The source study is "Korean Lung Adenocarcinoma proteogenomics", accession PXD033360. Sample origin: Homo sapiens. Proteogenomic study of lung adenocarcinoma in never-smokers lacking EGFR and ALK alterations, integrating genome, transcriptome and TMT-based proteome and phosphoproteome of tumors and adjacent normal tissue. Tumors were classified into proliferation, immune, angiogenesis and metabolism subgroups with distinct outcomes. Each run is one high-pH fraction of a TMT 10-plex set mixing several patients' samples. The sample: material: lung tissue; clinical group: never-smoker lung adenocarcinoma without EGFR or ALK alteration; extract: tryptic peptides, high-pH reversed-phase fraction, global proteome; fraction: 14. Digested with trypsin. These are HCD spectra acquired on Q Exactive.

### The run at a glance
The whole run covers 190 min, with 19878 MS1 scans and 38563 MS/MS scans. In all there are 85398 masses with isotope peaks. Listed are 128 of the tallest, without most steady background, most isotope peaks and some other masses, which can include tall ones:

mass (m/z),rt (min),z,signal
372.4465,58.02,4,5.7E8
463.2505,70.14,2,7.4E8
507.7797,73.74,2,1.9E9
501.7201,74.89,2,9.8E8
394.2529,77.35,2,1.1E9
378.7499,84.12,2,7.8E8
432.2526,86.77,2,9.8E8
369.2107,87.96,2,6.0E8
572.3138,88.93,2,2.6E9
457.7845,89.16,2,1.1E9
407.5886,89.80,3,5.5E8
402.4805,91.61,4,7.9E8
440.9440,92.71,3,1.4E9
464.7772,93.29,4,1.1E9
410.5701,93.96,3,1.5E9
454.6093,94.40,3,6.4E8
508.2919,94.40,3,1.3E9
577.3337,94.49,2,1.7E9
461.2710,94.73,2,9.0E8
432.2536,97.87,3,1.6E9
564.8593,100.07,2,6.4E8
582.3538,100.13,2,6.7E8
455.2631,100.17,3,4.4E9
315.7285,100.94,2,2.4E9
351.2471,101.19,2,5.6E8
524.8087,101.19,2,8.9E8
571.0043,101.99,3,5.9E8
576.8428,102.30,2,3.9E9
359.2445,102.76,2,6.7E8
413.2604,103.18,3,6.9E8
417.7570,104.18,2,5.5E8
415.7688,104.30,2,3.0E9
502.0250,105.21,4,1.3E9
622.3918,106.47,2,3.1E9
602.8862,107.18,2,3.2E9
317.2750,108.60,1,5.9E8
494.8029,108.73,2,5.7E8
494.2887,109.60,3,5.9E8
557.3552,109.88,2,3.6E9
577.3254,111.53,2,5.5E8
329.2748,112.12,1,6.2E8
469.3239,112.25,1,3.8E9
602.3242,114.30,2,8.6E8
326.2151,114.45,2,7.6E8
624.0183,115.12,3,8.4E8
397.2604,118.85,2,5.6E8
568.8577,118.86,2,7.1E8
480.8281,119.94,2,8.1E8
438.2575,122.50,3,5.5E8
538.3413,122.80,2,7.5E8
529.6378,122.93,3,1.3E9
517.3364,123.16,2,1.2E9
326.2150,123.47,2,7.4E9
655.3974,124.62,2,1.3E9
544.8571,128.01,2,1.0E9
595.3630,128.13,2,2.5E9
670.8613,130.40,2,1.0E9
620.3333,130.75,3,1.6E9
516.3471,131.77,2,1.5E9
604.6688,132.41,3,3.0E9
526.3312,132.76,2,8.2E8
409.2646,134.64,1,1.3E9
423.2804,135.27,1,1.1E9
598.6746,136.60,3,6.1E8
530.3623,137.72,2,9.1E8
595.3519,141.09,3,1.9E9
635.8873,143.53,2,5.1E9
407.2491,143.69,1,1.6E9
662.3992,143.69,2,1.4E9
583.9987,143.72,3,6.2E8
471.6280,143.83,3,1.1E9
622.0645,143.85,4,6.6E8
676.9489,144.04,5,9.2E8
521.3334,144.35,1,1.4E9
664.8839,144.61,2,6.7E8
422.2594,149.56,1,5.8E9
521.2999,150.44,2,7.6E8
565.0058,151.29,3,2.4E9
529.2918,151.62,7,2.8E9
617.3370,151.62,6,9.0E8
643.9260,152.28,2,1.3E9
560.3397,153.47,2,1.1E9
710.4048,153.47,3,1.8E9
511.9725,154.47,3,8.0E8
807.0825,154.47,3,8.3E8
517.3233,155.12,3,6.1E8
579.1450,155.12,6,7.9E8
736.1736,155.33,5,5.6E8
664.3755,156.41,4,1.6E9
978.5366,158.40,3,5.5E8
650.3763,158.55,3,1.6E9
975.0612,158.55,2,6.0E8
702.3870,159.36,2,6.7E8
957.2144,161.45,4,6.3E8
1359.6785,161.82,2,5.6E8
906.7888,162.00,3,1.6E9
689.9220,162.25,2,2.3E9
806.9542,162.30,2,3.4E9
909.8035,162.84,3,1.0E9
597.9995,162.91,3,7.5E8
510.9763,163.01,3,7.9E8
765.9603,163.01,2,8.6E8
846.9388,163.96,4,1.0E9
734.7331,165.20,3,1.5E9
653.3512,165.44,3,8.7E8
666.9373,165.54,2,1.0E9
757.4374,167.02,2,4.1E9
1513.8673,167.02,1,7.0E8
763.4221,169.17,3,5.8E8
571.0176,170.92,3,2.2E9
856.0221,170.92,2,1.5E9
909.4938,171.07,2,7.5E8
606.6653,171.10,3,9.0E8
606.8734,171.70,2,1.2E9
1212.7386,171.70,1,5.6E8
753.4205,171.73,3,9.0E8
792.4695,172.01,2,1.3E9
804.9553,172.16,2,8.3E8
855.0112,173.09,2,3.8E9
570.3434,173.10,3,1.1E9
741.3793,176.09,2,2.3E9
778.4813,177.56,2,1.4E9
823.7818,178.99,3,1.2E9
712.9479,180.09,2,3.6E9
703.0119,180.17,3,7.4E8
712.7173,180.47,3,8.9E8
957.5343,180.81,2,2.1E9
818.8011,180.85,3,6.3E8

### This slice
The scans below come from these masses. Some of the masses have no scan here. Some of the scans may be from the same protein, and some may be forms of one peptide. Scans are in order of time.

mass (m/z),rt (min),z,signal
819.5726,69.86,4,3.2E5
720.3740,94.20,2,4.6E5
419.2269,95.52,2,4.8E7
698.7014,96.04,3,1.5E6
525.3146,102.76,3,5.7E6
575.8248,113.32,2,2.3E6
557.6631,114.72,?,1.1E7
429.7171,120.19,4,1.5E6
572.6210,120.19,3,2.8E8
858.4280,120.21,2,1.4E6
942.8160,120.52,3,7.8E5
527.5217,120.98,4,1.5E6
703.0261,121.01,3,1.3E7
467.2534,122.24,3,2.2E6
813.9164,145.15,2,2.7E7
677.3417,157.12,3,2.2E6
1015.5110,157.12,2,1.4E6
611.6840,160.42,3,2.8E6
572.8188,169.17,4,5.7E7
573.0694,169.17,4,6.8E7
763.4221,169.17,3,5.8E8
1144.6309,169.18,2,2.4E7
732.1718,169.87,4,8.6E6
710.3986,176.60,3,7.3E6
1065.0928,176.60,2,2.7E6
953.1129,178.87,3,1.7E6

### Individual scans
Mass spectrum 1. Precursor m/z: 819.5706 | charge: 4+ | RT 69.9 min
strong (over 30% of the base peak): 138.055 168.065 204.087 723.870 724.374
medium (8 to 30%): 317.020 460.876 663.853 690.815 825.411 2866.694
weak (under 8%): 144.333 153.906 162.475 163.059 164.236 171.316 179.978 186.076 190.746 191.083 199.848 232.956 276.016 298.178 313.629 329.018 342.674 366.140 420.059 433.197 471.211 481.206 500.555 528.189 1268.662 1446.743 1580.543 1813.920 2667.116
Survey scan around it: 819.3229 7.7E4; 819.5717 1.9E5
Peaks accounted for: -
Best candidate: not identified

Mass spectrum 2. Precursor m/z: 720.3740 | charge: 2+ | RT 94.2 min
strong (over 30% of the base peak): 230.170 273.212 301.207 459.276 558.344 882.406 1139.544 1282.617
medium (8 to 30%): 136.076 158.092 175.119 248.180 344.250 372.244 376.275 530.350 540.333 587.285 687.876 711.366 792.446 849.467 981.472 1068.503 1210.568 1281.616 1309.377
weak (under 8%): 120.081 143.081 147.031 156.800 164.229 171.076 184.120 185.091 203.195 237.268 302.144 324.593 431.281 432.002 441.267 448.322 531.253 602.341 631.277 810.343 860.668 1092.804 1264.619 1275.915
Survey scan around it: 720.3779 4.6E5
Peaks accounted for: 175.119 (y1), 882.406 (y10), 981.472 (y11), 1068.503 (y12), 1139.544 (y13), 301.207 (b1), 372.244 (b2), 459.276 (b3), 558.344 (b4), 792.446 (b6), 849.467 (b7), 158.092 (y1-NH3), 302.144 (y3-NH3), 631.277 (y8-NH3), 441.267 (b3-H2O), 540.333 (b4-H2O), 273.212 (a1), 344.250 (a2), 431.281 (a3), 530.350 (a4), 711.366 (precursor-H2O++), 136.076 (immonium Y), 230.170 (whole tag)
Best candidate: (tmt)-AASVYAGAGGSGSR, near certain
From: Keratin, type I cytoskeletal 18 (KRT18, P05783) (or a close relative)

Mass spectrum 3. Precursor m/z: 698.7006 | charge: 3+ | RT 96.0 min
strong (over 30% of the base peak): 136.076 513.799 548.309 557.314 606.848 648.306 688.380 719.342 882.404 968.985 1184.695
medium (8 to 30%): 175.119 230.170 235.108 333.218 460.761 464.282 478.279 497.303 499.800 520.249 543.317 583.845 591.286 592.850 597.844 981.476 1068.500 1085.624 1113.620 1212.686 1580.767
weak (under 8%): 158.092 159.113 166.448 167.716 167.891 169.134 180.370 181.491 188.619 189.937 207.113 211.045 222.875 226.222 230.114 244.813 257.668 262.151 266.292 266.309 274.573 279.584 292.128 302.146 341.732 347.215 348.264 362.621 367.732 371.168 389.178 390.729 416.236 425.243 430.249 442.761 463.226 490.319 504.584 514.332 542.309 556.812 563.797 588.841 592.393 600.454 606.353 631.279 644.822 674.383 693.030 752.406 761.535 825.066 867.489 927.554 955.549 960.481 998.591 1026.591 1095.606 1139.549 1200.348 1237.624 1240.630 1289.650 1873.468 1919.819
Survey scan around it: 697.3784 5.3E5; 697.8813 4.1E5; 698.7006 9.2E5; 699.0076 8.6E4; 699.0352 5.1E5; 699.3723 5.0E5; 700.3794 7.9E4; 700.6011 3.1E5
Relative to scan 2, this peptide measures about 654.35 Da heavier. The peaks in common include scan 2's y1, y10, y11, y12 and y13. Moved by the same mass: that scan's b1 to 955.549 (b8 here), b2 to 1026.591 (b9 here), b3 to 1113.620 (b10 here), b4 to 1212.686 (b11 here).
Peaks accounted for: 175.119 (y1), 262.151 (y2), 463.226 (y5), 520.249 (y6), 591.286 (y7), 648.306 (y8), 719.342 (y9), 882.404 (y10), 981.476 (y11), 1068.500 (y12), 1139.549 (y13), 1580.767 (y18), 514.332 (b3), 257.668 (b3++), 442.761 (b7++), 955.549 (b8), 478.279 (b8++), 1026.591 (b9), 513.799 (b9++), 1113.620 (b10), 557.314 (b10++), 1212.686 (b11), 606.848 (b11++), 688.380 (b12++), 752.406 (b14++), 158.092 (y1-NH3), 302.146 (y3-NH3), 389.178 (y4-NH3), 631.279 (y8-NH3), 497.303 (b3-NH3), 347.215 (b5-NH3++), 390.729 (b6-NH3++), 867.489 (b7-NH3), 1095.606 (b10-H2O), 548.309 (b10-H2O++), 597.844 (b11-H2O++), 927.554 (a8), 998.591 (a9), 1085.624 (a10), 1184.695 (a11), 693.030 (precursor-NH3+++), 207.113 (int. YA-CO), 230.114 (int. SAA), 235.108 (int. YA), 292.128 (int. YAG), 136.076 (immonium Y), 230.170 (whole tag)
Best candidate: (tmt)-GARPVSSAASVYAGAGGSGSR, near certain
From: Keratin, type I cytoskeletal 18 (KRT18, P05783) (or a close relative)

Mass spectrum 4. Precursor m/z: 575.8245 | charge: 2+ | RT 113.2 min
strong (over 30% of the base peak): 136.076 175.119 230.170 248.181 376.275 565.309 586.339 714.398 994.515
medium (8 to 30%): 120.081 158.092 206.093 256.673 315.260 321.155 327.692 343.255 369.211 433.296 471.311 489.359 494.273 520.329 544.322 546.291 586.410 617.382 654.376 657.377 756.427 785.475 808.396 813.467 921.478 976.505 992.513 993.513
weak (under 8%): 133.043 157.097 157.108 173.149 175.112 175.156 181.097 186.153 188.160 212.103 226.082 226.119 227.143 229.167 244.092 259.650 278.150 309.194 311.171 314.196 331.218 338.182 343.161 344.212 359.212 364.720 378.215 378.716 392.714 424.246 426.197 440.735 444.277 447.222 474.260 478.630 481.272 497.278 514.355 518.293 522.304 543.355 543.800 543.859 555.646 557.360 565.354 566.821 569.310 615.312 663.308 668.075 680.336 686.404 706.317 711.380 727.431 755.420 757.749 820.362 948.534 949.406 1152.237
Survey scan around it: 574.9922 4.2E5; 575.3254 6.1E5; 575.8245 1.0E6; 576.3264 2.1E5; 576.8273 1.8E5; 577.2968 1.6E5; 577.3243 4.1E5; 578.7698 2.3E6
Peaks accounted for: 175.119 (y1), 338.182 (y2), 494.273 (y4), 565.309 (y5), 680.336 (y6), 808.396 (y7), 343.255 (b1), 471.311 (b2), 586.339 (b3), 657.377 (b4), 714.398 (b5), 813.467 (b6), 157.108 (y1-H2O), 158.092 (y1-NH3), 321.155 (y2-NH3), 663.308 (y6-NH3), 569.310 (b3-NH3), 315.260 (a1), 686.404 (a5), 785.475 (a6), 566.821 (precursor-H2O++), 157.097 (int. GV), 244.092 (int. QD), 343.161 (int. DAGV), 136.076 (immonium Y), 230.170 (whole tag)
Best candidate: (tmt)-LQDAGVYR, near certain
From: Programmed cell death 1 ligand 1 (CD274, Q9NZQ7)

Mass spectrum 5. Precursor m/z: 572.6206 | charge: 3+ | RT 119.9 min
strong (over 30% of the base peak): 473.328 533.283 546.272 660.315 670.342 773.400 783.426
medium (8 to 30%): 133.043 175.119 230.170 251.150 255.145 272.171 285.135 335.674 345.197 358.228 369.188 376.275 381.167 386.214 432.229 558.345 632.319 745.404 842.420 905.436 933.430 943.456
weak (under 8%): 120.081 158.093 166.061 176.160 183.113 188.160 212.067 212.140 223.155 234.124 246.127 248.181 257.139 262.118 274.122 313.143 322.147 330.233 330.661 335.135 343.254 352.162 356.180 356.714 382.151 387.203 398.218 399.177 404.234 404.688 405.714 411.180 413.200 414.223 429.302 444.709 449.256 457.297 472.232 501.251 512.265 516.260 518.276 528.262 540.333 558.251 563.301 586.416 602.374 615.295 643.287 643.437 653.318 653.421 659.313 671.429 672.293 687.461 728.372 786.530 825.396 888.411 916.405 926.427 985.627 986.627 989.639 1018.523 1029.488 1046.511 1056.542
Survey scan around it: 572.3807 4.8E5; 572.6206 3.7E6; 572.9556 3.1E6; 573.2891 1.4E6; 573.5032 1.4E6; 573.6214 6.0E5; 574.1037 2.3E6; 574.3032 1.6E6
Peaks accounted for: 175.119 (y1), 272.171 (y2), 386.214 (y3), 533.283 (y4), 670.342 (y5), 335.674 (y5++), 783.426 (y6), 943.456 (y7), 472.232 (y7++), 1056.542 (y8), 345.197 (b1), 432.229 (b2), 546.272 (b3), 660.315 (b4), 773.400 (b5), 933.430 (b6), 1046.511 (b7), 158.093 (y1-NH3), 255.145 (y2-NH3), 369.188 (y3-NH3), 516.260 (y4-NH3), 653.318 (y5-NH3), 926.427 (y7-NH3), 414.223 (b2-H2O), 528.262 (b3-H2O), 643.287 (b4-NH3), 916.405 (b6-NH3), 1029.488 (b7-NH3), 404.234 (a2), 518.276 (a3), 632.319 (a4), 745.404 (a5), 905.436 (a6), 1018.523 (a7), 223.155 (int. LH-CO), 234.124 (int. FN-CO), 246.127 (int. LC(cam)-CO), 251.150 (int. LH), 257.139 (int. HF-CO), 262.118 (int. FN), 274.122 (int. LC(cam)), 285.135 (int. HF), 387.203 (int. LC(cam)L), 398.218 (int. LHF), 399.177 (int. HFN), 411.180 (int. C(cam)LH), 501.251 (int. NLC(cam)L), 512.265 (int. LHFN), 558.251 (int. C(cam)LHF), 120.081 (immonium F), 133.043 (immonium C(cam)), 230.170 (whole tag)
Best candidate: (tmt)-DSNNLC(cam)LHFNPR, near certain
From: Galectin-1 (LGALS1, P09382)

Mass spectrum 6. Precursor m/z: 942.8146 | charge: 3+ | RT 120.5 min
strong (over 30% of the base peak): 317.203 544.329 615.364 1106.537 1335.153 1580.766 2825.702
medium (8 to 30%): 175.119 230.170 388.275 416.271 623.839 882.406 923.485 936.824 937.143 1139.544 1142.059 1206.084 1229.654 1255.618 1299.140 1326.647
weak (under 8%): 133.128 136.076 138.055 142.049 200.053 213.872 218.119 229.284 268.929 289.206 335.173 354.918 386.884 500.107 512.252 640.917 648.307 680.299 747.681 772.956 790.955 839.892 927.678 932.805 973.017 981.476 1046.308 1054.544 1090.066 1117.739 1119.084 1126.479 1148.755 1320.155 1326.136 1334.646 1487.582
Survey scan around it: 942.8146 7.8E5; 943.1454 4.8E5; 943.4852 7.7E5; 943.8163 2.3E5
Compared with scan 3, this peptide measures about 732.34 Da heavier. Recurring here: that scan's y1, y8, y10, y11, y13 and y18. Moved by the same mass, divided by the ion's charge: scan 3's b3++ to 623.839 (b10++ here), b10++ to 923.485 (b17++ here), b11++ to 973.017 (b18++ here), b12++ to 1054.544 (b19++ here).
Peaks accounted for: 175.119 (y1), 648.307 (y8), 882.406 (y10), 981.476 (y11), 1139.544 (y13), 1580.766 (y18), 1106.537 (y24++), 1142.059 (y25++), 1206.084 (y26++), 1255.618 (y27++), 317.203 (b1), 416.271 (b2), 544.329 (b3), 615.364 (b4), 623.839 (b10++), 923.485 (b17++), 973.017 (b18++), 1054.544 (b19++), 1090.066 (b20++), 1326.647 (b27++), 1229.654 (b10-NH3), 289.206 (a1), 388.275 (a2), 937.143 (precursor-NH3+++), 136.076 (immonium Y), 230.170 (whole tag)
Best candidate: (tmt)-SVQAPSYGARPVSSAASVYAGAGGSGSR, very likely
From: Keratin, type I cytoskeletal 18 (KRT18, P05783) (or a close relative)

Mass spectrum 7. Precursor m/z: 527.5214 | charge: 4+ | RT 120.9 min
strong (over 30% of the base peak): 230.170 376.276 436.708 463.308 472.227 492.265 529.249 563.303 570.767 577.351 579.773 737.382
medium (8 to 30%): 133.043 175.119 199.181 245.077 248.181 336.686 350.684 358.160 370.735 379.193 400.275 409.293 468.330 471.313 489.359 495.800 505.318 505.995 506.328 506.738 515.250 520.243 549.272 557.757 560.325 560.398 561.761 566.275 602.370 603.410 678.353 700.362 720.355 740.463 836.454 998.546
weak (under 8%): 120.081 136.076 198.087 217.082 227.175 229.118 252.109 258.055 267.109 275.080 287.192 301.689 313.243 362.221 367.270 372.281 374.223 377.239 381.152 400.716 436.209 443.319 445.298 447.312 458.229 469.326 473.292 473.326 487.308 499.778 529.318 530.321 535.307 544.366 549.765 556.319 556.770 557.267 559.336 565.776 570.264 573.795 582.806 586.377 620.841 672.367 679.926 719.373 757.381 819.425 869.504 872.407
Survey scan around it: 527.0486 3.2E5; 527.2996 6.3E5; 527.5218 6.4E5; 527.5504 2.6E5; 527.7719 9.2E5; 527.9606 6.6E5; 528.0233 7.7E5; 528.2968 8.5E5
Peaks accounted for: 376.276 (y1), 463.308 (y2), 577.351 (y3), 737.382 (y4), 836.454 (y5), 377.239 (b1), 492.265 (b2), 563.303 (b3), 700.362 (b4), 350.684 (b4++), 757.381 (b5), 379.193 (b5++), 872.407 (b6), 436.708 (b6++), 472.227 (b7++), 529.249 (b8++), 579.773 (b9++), 445.298 (y2-H2O), 559.336 (y3-H2O), 560.325 (y3-NH3), 719.373 (y4-H2O), 720.355 (y4-NH3), 819.425 (y5-NH3), 520.243 (b8-H2O++), 570.767 (b9-H2O++), 535.307 (a3), 672.367 (a4), 275.080 (int. C(cam)N), 381.152 (int. N(deam)AHG), 120.081 (immonium F), 133.043 (immonium C(cam)), 230.170 (whole tag)
Best candidate: (tmt)-FN(deam)AHGDANTIVC(cam)NSK(tmt), near certain
From: Galectin-1 (LGALS1, P09382)

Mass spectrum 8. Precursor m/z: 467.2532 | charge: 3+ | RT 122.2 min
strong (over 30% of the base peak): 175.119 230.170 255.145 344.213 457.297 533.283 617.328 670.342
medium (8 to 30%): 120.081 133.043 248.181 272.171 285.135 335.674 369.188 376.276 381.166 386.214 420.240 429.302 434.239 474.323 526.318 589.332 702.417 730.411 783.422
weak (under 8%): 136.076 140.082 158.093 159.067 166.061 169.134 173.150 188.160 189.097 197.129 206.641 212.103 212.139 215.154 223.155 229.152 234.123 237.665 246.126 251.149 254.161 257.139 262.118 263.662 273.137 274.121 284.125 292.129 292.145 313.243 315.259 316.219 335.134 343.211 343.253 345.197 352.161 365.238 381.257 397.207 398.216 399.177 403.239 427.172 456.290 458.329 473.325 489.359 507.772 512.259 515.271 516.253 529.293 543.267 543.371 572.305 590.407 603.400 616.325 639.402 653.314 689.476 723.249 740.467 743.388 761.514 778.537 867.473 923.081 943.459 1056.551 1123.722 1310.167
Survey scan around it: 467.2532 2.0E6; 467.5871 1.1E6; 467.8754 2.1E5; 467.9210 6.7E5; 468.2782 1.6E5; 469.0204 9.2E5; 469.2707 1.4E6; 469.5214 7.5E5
Compared with scan 5, this peptide measures about 316.10 Da lighter. Shared peaks include scan 5's y1, y2, y3, y4, y5, y5++, y6 and y7. Shifted by that mass: that scan's b4 to 344.213 (b1 here), b5 to 457.297 (b2 here), b6 to 617.328 (b3 here), b7 to 730.411 (b4 here).
Peaks accounted for: 175.119 (y1), 272.171 (y2), 386.214 (y3), 533.283 (y4), 670.342 (y5), 335.674 (y5++), 783.422 (y6), 943.459 (y7), 344.213 (b1), 457.297 (b2), 617.328 (b3), 730.411 (b4), 867.473 (b5), 434.239 (b5++), 507.772 (b6++), 158.093 (y1-NH3), 254.161 (y2-H2O), 255.145 (y2-NH3), 369.188 (y3-NH3), 515.271 (y4-H2O), 516.253 (y4-NH3), 653.314 (y5-NH3), 316.219 (a1), 429.302 (a2), 589.332 (a3), 702.417 (a4), 212.103 (int. NP), 223.155 (int. LH-CO), 234.123 (int. FN-CO), 246.126 (int. LC(cam)-CO), 251.149 (int. LH), 257.139 (int. HF-CO), 262.118 (int. FN), 274.121 (int. LC(cam)), 285.135 (int. HF), 398.216 (int. LHF), 399.177 (int. HFN), 512.259 (int. LHFN), 120.081 (immonium F), 133.043 (immonium C(cam)), 230.170 (whole tag)
Best candidate: (tmt)-NLC(cam)LHFNPR, near certain
From: Galectin-1 (LGALS1, P09382)

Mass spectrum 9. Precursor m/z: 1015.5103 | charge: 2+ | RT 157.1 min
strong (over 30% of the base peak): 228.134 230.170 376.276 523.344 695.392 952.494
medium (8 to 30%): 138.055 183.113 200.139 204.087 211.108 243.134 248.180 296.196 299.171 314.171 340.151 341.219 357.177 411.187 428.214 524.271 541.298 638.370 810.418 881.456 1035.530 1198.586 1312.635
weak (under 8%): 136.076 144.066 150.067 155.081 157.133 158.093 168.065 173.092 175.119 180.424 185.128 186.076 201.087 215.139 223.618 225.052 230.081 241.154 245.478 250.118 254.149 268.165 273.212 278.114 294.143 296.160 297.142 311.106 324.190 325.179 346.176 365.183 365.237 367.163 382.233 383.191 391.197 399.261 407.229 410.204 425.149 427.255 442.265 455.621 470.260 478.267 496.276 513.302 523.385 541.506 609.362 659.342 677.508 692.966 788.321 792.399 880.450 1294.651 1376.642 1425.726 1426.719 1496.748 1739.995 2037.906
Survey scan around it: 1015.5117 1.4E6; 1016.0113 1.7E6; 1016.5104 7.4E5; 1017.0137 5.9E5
Peaks accounted for: 376.276 (y1), 523.344 (y2), 638.370 (y3), 695.392 (y4), 810.418 (y5), 881.456 (y6), 952.494 (y7), 1376.642 (y10), 228.134 (b2), 341.219 (b3), 470.260 (b4), 541.298 (b5), 1035.530 (y8-CH4SO), 1198.586 (y9-CH4SO), 1312.635 (y10-CH4SO), 1425.726 (y11-CH4SO), 211.108 (b2-NH3), 324.190 (b3-NH3), 524.271 (b5-NH3), 200.139 (a2), 442.265 (a4), 513.302 (a5), 157.133 (int. AI-CO), 173.092 (int. EA-CO), 185.128 (int. AI), 201.087 (int. EA), 215.139 (int. LE-CO), 243.134 (int. LE), 250.118 (int. NY-CO), 278.114 (int. NY), 296.160 (int. LEA-H2O), 299.171 (int. AIN), 311.106 (int. YM(ox)), 314.171 (int. LEA), 357.177 (int. NLE), 391.197 (int. INY), 425.149 (int. NYM(ox)), 427.255 (int. LEAI), 428.214 (int. NLEA), 136.076 (immonium Y), 230.170 (whole tag), 1426.719 (y11-CH4SO isotope)
Best candidate: LNLEAINYM(ox)AADGDFK(tmt), near certain
From: Galectin-1 (LGALS1, P09382)

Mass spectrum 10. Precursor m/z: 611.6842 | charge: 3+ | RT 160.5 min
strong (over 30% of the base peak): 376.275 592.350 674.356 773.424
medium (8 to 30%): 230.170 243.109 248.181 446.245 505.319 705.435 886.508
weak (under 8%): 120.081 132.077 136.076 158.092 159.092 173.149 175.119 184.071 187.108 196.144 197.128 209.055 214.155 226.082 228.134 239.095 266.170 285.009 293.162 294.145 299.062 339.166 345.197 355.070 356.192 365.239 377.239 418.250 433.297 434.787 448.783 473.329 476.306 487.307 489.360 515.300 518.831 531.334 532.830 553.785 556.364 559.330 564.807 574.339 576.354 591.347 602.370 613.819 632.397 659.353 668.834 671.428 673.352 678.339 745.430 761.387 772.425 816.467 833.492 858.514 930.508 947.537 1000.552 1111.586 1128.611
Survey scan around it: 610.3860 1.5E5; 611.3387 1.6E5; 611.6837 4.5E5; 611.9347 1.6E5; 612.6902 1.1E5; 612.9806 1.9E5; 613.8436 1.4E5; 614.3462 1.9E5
Peaks accounted for: 376.275 (y1), 505.319 (y2), 592.350 (y3), 705.435 (y4), 833.492 (y5), 947.537 (y6), 345.197 (b1), 446.245 (b2), 559.330 (b3), 674.356 (b4), 773.424 (b5), 886.508 (b6), 1000.552 (b7), 1128.611 (b8), 487.307 (y2-H2O), 574.339 (y3-H2O), 816.467 (y5-NH3), 930.508 (y6-NH3), 1111.586 (b8-NH3), 418.250 (a2), 531.334 (a3), 745.430 (a5), 858.514 (a6), 228.134 (int. LN), 243.109 (int. NQ), 356.192 (int. LNQ), 230.170 (whole tag)
Best candidate: (tmt)-DTIDVLNQISEK(tmt), near certain
From: Centrosome-associated protein 350 (CEP350, Q5VT06)

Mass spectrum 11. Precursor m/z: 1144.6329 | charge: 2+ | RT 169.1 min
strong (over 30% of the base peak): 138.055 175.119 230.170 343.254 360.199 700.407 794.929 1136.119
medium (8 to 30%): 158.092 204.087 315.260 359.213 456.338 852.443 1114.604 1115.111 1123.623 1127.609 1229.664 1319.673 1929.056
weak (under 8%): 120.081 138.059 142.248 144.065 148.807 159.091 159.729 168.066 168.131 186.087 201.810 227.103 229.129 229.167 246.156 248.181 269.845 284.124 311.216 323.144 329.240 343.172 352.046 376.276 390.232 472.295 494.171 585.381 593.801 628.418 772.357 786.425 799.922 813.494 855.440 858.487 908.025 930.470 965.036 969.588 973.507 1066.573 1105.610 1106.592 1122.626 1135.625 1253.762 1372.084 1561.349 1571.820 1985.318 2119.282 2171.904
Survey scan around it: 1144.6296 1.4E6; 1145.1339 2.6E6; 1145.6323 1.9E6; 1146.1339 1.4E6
Peaks accounted for: 175.119 (y1), 246.156 (y2), 360.199 (y3), 1319.673 (y12), 794.929 (y14++), 852.443 (y15++), 973.507 (y17++), 343.254 (b1), 456.338 (b2), 585.381 (b3), 700.407 (b4), 813.494 (b5), 969.588 (b6), 1929.056 (b15), 965.036 (b15++), 158.092 (y1-NH3), 229.129 (y2-NH3), 343.172 (y3-NH3), 772.357 (y7-NH3), 1571.820 (y14-NH3), 786.425 (y14-NH3++), 315.260 (a1), 1135.625 (precursor-H2O++), 1136.119 (precursor-NH3++), 186.087 (int. AN), 120.081 (immonium F), 230.170 (whole tag)
Best candidate: (tmt)-IIEDLRAQIFANTVDNAR, near certain
From: Keratin, type I cytoskeletal 18 (KRT18, P05783) (or a close relative)

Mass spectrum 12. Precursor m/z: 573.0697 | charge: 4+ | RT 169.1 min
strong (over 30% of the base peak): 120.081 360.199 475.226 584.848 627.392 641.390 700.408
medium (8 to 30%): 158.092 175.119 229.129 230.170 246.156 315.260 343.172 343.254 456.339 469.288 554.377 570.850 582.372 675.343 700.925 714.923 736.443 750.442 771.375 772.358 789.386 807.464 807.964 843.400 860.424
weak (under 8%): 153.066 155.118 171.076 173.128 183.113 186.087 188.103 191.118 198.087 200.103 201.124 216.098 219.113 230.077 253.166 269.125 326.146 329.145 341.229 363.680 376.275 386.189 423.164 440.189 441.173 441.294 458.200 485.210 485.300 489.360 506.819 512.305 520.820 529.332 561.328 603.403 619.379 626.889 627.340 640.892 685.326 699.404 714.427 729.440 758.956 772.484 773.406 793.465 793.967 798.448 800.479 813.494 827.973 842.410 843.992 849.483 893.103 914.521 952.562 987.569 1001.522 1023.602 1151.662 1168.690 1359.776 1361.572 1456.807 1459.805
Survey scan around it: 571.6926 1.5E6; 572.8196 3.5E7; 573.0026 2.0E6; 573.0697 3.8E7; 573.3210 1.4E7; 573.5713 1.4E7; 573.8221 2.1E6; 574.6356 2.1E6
Peaks accounted for: 175.119 (y1), 246.156 (y2), 360.199 (y3), 475.226 (y4), 675.343 (y6), 789.386 (y7), 860.424 (y8), 343.254 (b1), 456.339 (b2), 700.408 (b4), 813.494 (b5), 485.300 (b6++), 520.820 (b7++), 1168.690 (b8), 584.848 (b8++), 641.390 (b9++), 714.923 (b10++), 750.442 (b11++), 807.464 (b12++), 158.092 (y1-NH3), 229.129 (y2-NH3), 343.172 (y3-NH3), 458.200 (y4-NH3), 771.375 (y7-H2O), 772.358 (y7-NH3), 386.189 (y7-H2O++), 842.410 (y8-H2O), 843.400 (y8-NH3), 952.562 (b6-NH3), 1023.602 (b7-NH3), 512.305 (b7-NH3++), 1151.662 (b8-NH3), 849.483 (b13-NH3++), 315.260 (a1), 173.128 (int. TV-CO), 183.113 (int. TV-H2O), 186.087 (int. AN), 188.103 (int. NT-CO), 191.118 (int. FA-CO), 198.087 (int. NT-H2O), 200.103 (int. AQ), 201.124 (int. TV), 216.098 (int. NT), 219.113 (int. FA), 230.077 (int. DN), 329.145 (int. VDN), 341.229 (int. LRA), 469.288 (int. LRAQ), 120.081 (immonium F), 230.170 (whole tag), 807.964 (b12++ isotope)
Best candidate: (tmt)-IIEDLRAQIFANTVDNAR as its M+1 isotope, near certain
From: Keratin, type I cytoskeletal 18 (KRT18, P05783) (or a close relative)

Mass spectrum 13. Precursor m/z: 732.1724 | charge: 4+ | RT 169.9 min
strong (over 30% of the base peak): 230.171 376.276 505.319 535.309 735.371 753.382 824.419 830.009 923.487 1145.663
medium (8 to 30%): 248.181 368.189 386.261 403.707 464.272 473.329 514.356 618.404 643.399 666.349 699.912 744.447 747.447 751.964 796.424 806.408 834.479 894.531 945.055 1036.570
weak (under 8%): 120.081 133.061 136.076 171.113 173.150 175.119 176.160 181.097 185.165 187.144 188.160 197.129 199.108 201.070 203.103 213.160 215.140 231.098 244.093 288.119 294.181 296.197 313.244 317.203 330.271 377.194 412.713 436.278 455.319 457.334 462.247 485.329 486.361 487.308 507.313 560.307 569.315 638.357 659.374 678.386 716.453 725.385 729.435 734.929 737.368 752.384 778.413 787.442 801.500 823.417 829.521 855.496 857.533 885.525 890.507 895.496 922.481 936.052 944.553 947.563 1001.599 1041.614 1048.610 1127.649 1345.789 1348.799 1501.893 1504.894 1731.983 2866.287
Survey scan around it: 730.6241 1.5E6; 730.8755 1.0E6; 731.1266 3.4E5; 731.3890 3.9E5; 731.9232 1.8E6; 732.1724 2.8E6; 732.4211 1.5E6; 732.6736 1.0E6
Peaks accounted for: 376.276 (y1), 505.319 (y2), 618.404 (y3), 747.447 (y4), 834.479 (y5), 947.563 (y6), 1048.610 (y7), 1145.663 (y8), 751.964 (y9++), 801.500 (y10++), 830.009 (y11++), 894.531 (y12++), 945.055 (y13++), 1001.599 (y14++), 317.203 (b1), 464.272 (b2), 535.309 (b3), 666.349 (b4), 753.382 (b5), 824.419 (b6), 923.487 (b7), 1036.570 (b8), 890.507 (b13++), 487.308 (y2-H2O), 729.435 (y4-H2O), 1127.649 (y8-H2O), 885.525 (y12-H2O++), 936.052 (y13-H2O++), 735.371 (b5-H2O), 806.408 (b6-H2O), 436.278 (a2), 507.313 (a3), 638.357 (a4), 725.385 (a5), 796.424 (a6), 895.496 (a7), 171.113 (int. AV), 181.097 (int. PT-H2O), 185.165 (int. VI-CO), 187.144 (int. IT-CO), 197.129 (int. IT-H2O), 199.108 (int. PT), 203.103 (int. TE-CO), 213.160 (int. VI), 215.140 (int. IT), 231.098 (int. TE), 288.119 (int. TEG), 455.319 (int. K(tmt)P), 457.334 (int. VK(tmt)), 514.356 (int. GVK(tmt)), 643.399 (int. EGVK(tmt)), 120.081 (immonium F), 230.171 (whole tag)
Best candidate: (tmt)-SFAMSAVITEGVK(tmt)PTLSELEK(tmt) as its M+1 isotope, near certain
From: Transcription elongation factor SPT5 (SUPT5H, O00267)

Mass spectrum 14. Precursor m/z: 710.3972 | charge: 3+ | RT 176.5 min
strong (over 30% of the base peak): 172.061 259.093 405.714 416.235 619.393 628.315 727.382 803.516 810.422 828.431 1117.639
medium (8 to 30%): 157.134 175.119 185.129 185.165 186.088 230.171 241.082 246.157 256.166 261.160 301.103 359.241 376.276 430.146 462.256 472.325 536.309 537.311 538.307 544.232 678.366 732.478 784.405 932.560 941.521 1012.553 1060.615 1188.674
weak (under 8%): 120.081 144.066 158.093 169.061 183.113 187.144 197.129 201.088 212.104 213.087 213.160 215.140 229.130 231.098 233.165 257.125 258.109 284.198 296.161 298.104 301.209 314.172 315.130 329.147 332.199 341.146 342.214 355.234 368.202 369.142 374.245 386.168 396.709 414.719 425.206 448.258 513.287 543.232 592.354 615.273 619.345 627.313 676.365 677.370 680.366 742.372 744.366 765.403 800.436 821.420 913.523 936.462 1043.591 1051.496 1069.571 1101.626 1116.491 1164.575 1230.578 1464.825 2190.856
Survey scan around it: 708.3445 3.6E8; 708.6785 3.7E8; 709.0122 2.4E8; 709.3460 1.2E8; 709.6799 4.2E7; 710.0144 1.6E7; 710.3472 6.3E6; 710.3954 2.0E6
Peaks accounted for: 175.119 (y1), 246.157 (y2), 359.241 (y3), 472.325 (y4), 619.393 (y5), 732.478 (y6), 803.516 (y7), 932.560 (y8), 1060.615 (y9), 1117.639 (y10), 1188.674 (y11), 301.209 (b1), 416.235 (b2), 513.287 (b3), 628.315 (b4), 727.382 (b5), 828.431 (b6), 941.521 (b7), 1012.553 (b8), 1069.571 (b9), 158.093 (y1-NH3), 229.130 (y2-NH3), 342.214 (y3-NH3), 1043.591 (y9-NH3), 800.436 (y15-NH3++), 810.422 (b6-H2O), 913.523 (a7), 157.134 (int. LA-CO), 185.129 (int. LA), 186.088 (int. GQ), 187.144 (int. TL-CO), 197.129 (int. TL-H2O), 201.088 (int. EA), 213.087 (int. DP), 215.140 (int. TL), 233.165 (int. IF-CO), 257.125 (int. AGQ), 258.109 (int. QE), 261.160 (int. IF), 296.161 (int. EAI-H2O), 314.172 (int. EAI), 315.130 (int. GQE), 329.147 (int. QEA), 332.199 (int. AIF), 374.245 (int. IFI), 386.168 (int. AGQE), 120.081 (immonium F), 230.171 (whole tag)
Best candidate: (tmt)-ADPDVTLAGQEAIFILAR, near certain
From: DNA polymerase epsilon subunit 4 (POLE4, Q9NR33)

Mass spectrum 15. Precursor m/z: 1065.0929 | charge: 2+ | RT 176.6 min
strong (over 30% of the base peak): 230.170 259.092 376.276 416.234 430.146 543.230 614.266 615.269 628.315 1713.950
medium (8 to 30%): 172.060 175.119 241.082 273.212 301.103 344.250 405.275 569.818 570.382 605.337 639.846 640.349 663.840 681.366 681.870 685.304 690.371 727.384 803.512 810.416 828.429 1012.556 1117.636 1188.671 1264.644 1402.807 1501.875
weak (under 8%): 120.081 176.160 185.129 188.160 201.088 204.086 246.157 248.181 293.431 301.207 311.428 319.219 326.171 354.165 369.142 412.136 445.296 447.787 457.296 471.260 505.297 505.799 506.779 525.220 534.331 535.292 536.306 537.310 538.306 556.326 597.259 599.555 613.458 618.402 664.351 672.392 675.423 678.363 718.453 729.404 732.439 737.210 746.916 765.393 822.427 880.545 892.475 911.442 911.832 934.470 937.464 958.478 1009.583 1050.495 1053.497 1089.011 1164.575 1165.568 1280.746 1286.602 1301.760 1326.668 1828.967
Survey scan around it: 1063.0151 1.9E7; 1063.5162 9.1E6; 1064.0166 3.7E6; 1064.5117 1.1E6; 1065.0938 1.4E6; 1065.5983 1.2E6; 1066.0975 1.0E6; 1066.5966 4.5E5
Same neutral mass as scan 14, in a different charge state and at about the same time. Recurring here: that scan's b5, b6, b8, y1, y2, y7, y10 and y11.
Peaks accounted for: 175.119 (y1), 246.157 (y2), 803.512 (y7), 1117.636 (y10), 1188.671 (y11), 1301.760 (y12), 1402.807 (y13), 1501.875 (y14), 1713.950 (y16), 1828.967 (y17), 301.207 (b1), 416.234 (b2), 628.315 (b4), 727.384 (b5), 828.429 (b6), 1012.556 (b8), 1326.668 (b11), 810.416 (b6-H2O), 273.212 (a1), 120.081 (immonium F), 230.170 (whole tag)
Best candidate: (tmt)-ADPDVTLAGQEAIFILAR, near certain
From: DNA polymerase epsilon subunit 4 (POLE4, Q9NR33)

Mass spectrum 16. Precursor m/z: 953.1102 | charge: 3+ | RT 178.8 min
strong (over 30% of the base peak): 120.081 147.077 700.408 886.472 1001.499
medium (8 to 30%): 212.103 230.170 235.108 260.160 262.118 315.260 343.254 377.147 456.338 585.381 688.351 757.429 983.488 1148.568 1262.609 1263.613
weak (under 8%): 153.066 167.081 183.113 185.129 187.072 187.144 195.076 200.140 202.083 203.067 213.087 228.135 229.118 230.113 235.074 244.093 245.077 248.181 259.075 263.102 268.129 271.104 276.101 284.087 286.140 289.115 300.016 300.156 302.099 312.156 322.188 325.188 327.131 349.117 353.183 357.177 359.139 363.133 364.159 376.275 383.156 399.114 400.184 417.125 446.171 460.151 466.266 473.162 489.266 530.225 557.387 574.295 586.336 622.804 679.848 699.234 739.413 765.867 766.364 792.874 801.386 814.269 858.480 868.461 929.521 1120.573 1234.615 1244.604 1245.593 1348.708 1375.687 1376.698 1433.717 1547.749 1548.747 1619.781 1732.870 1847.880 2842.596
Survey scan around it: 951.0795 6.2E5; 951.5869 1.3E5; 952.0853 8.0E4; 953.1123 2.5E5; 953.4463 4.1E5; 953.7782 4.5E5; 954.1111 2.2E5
Peaks accounted for: 147.077 (y1), 260.160 (y2), 489.266 (y4), 343.254 (b1), 456.338 (b2), 585.381 (b3), 700.408 (b4), 757.429 (b5), 886.472 (b6), 1001.499 (b7), 1148.568 (b8), 1262.609 (b9), 1375.687 (b10), 1547.749 (b12), 739.413 (b5-H2O), 868.461 (b6-H2O), 983.488 (b7-H2O), 1244.604 (b9-H2O), 1245.593 (b9-NH3), 315.260 (a1), 557.387 (a3), 858.480 (a6), 1120.573 (a8), 1234.615 (a9), 185.129 (int. AL), 187.072 (int. GE), 200.140 (int. NL-CO), 202.083 (int. SN), 203.067 (int. DS), 212.103 (int. QT-H2O), 228.135 (int. NL), 229.118 (int. LD), 230.113 (int. QT), 235.074 (int. SM(ox)), 235.108 (int. DF-CO), 244.093 (int. GDA), 245.077 (int. ED), 262.118 (int. FN), 263.102 (int. DF), 271.104 (int. SSN-H2O), 276.101 (int. M(ox)Q), 284.087 (int. EDG-H2O), 286.140 (int. LGD), 289.115 (int. SSN), 300.156 (int. DAL), 302.099 (int. EDG), 349.117 (int. NSM(ox)), 357.177 (int. LGDA), 363.133 (int. SM(ox)Q), 377.147 (int. DFN), 400.184 (int. NLGD), 417.125 (int. DGED), 120.081 (immonium F), 230.170 (whole tag), 1263.613 (b9 isotope), 1376.698 (b10 isotope), 1548.747 (b12 isotope)
Best candidate: (tmt)-LLEDGEDFNLGDALDSSNSM(ox)QTIQ, near certain
From: Keratin, type I cytoskeletal 18 (KRT18, P05783) (or a close relative)

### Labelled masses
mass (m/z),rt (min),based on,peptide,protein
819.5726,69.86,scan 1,unassigned,-
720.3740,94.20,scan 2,(tmt)-AASVYAGAGGSGSR,KRT18 (or a close relative)
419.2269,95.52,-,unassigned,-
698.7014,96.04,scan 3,(tmt)-GARPVSSAASVYAGAGGSGSR,KRT18 (or a close relative)
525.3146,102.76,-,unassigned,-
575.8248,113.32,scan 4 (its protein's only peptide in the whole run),(tmt)-LQDAGVYR,CD274 (rests on one peptide)
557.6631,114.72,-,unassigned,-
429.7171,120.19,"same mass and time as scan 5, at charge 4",(tmt)-DSNNLC(cam)LHFNPR,LGALS1
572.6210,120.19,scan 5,(tmt)-DSNNLC(cam)LHFNPR,LGALS1
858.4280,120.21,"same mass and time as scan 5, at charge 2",(tmt)-DSNNLC(cam)LHFNPR,LGALS1
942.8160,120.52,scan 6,(tmt)-SVQAPSYGARPVSSAASVYAGAGGSGSR,KRT18 (or a close relative)
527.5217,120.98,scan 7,(tmt)-FN(deam)AHGDANTIVC(cam)NSK(tmt),LGALS1
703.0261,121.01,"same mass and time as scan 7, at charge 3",(tmt)-FN(deam)AHGDANTIVC(cam)NSK(tmt),LGALS1
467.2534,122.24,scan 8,(tmt)-NLC(cam)LHFNPR,LGALS1
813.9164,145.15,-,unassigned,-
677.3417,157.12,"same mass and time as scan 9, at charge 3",LNLEAINYM(ox)AADGDFK(tmt),LGALS1
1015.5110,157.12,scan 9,LNLEAINYM(ox)AADGDFK(tmt),LGALS1
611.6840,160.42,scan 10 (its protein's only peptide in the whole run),(tmt)-DTIDVLNQISEK(tmt),CEP350 (rests on one peptide)
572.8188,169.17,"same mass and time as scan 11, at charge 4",(tmt)-IIEDLRAQIFANTVDNAR,KRT18 (or a close relative)
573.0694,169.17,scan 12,(tmt)-IIEDLRAQIFANTVDNAR as its M+1 isotope,KRT18 (or a close relative)
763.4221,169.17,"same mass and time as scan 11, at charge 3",(tmt)-IIEDLRAQIFANTVDNAR,KRT18 (or a close relative)
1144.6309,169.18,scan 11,(tmt)-IIEDLRAQIFANTVDNAR,KRT18 (or a close relative)
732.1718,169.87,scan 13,(tmt)-SFAMSAVITEGVK(tmt)PTLSELEK(tmt) as its M+1 isotope,SUPT5H
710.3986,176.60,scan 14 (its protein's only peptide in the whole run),(tmt)-ADPDVTLAGQEAIFILAR,POLE4 (rests on one peptide)
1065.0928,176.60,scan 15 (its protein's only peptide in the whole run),(tmt)-ADPDVTLAGQEAIFILAR,POLE4 (rests on one peptide)
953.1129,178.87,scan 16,(tmt)-LLEDGEDFNLGDALDSSNSM(ox)QTIQ,KRT18 (or a close relative)

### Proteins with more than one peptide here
- Scans 2, 3, 6, 11, 12 and 16: 5 peptides of Keratin, type I cytoskeletal 18 (KRT18, P05783). These scans cover residues 18-45, 132-149 and 383-406 of its 430 residues.
- Scans 5, 7, 8 and 9: 4 peptides of Galectin-1 (LGALS1, P09382). These scans cover residues 38-64 and 113-128 of its 135 residues.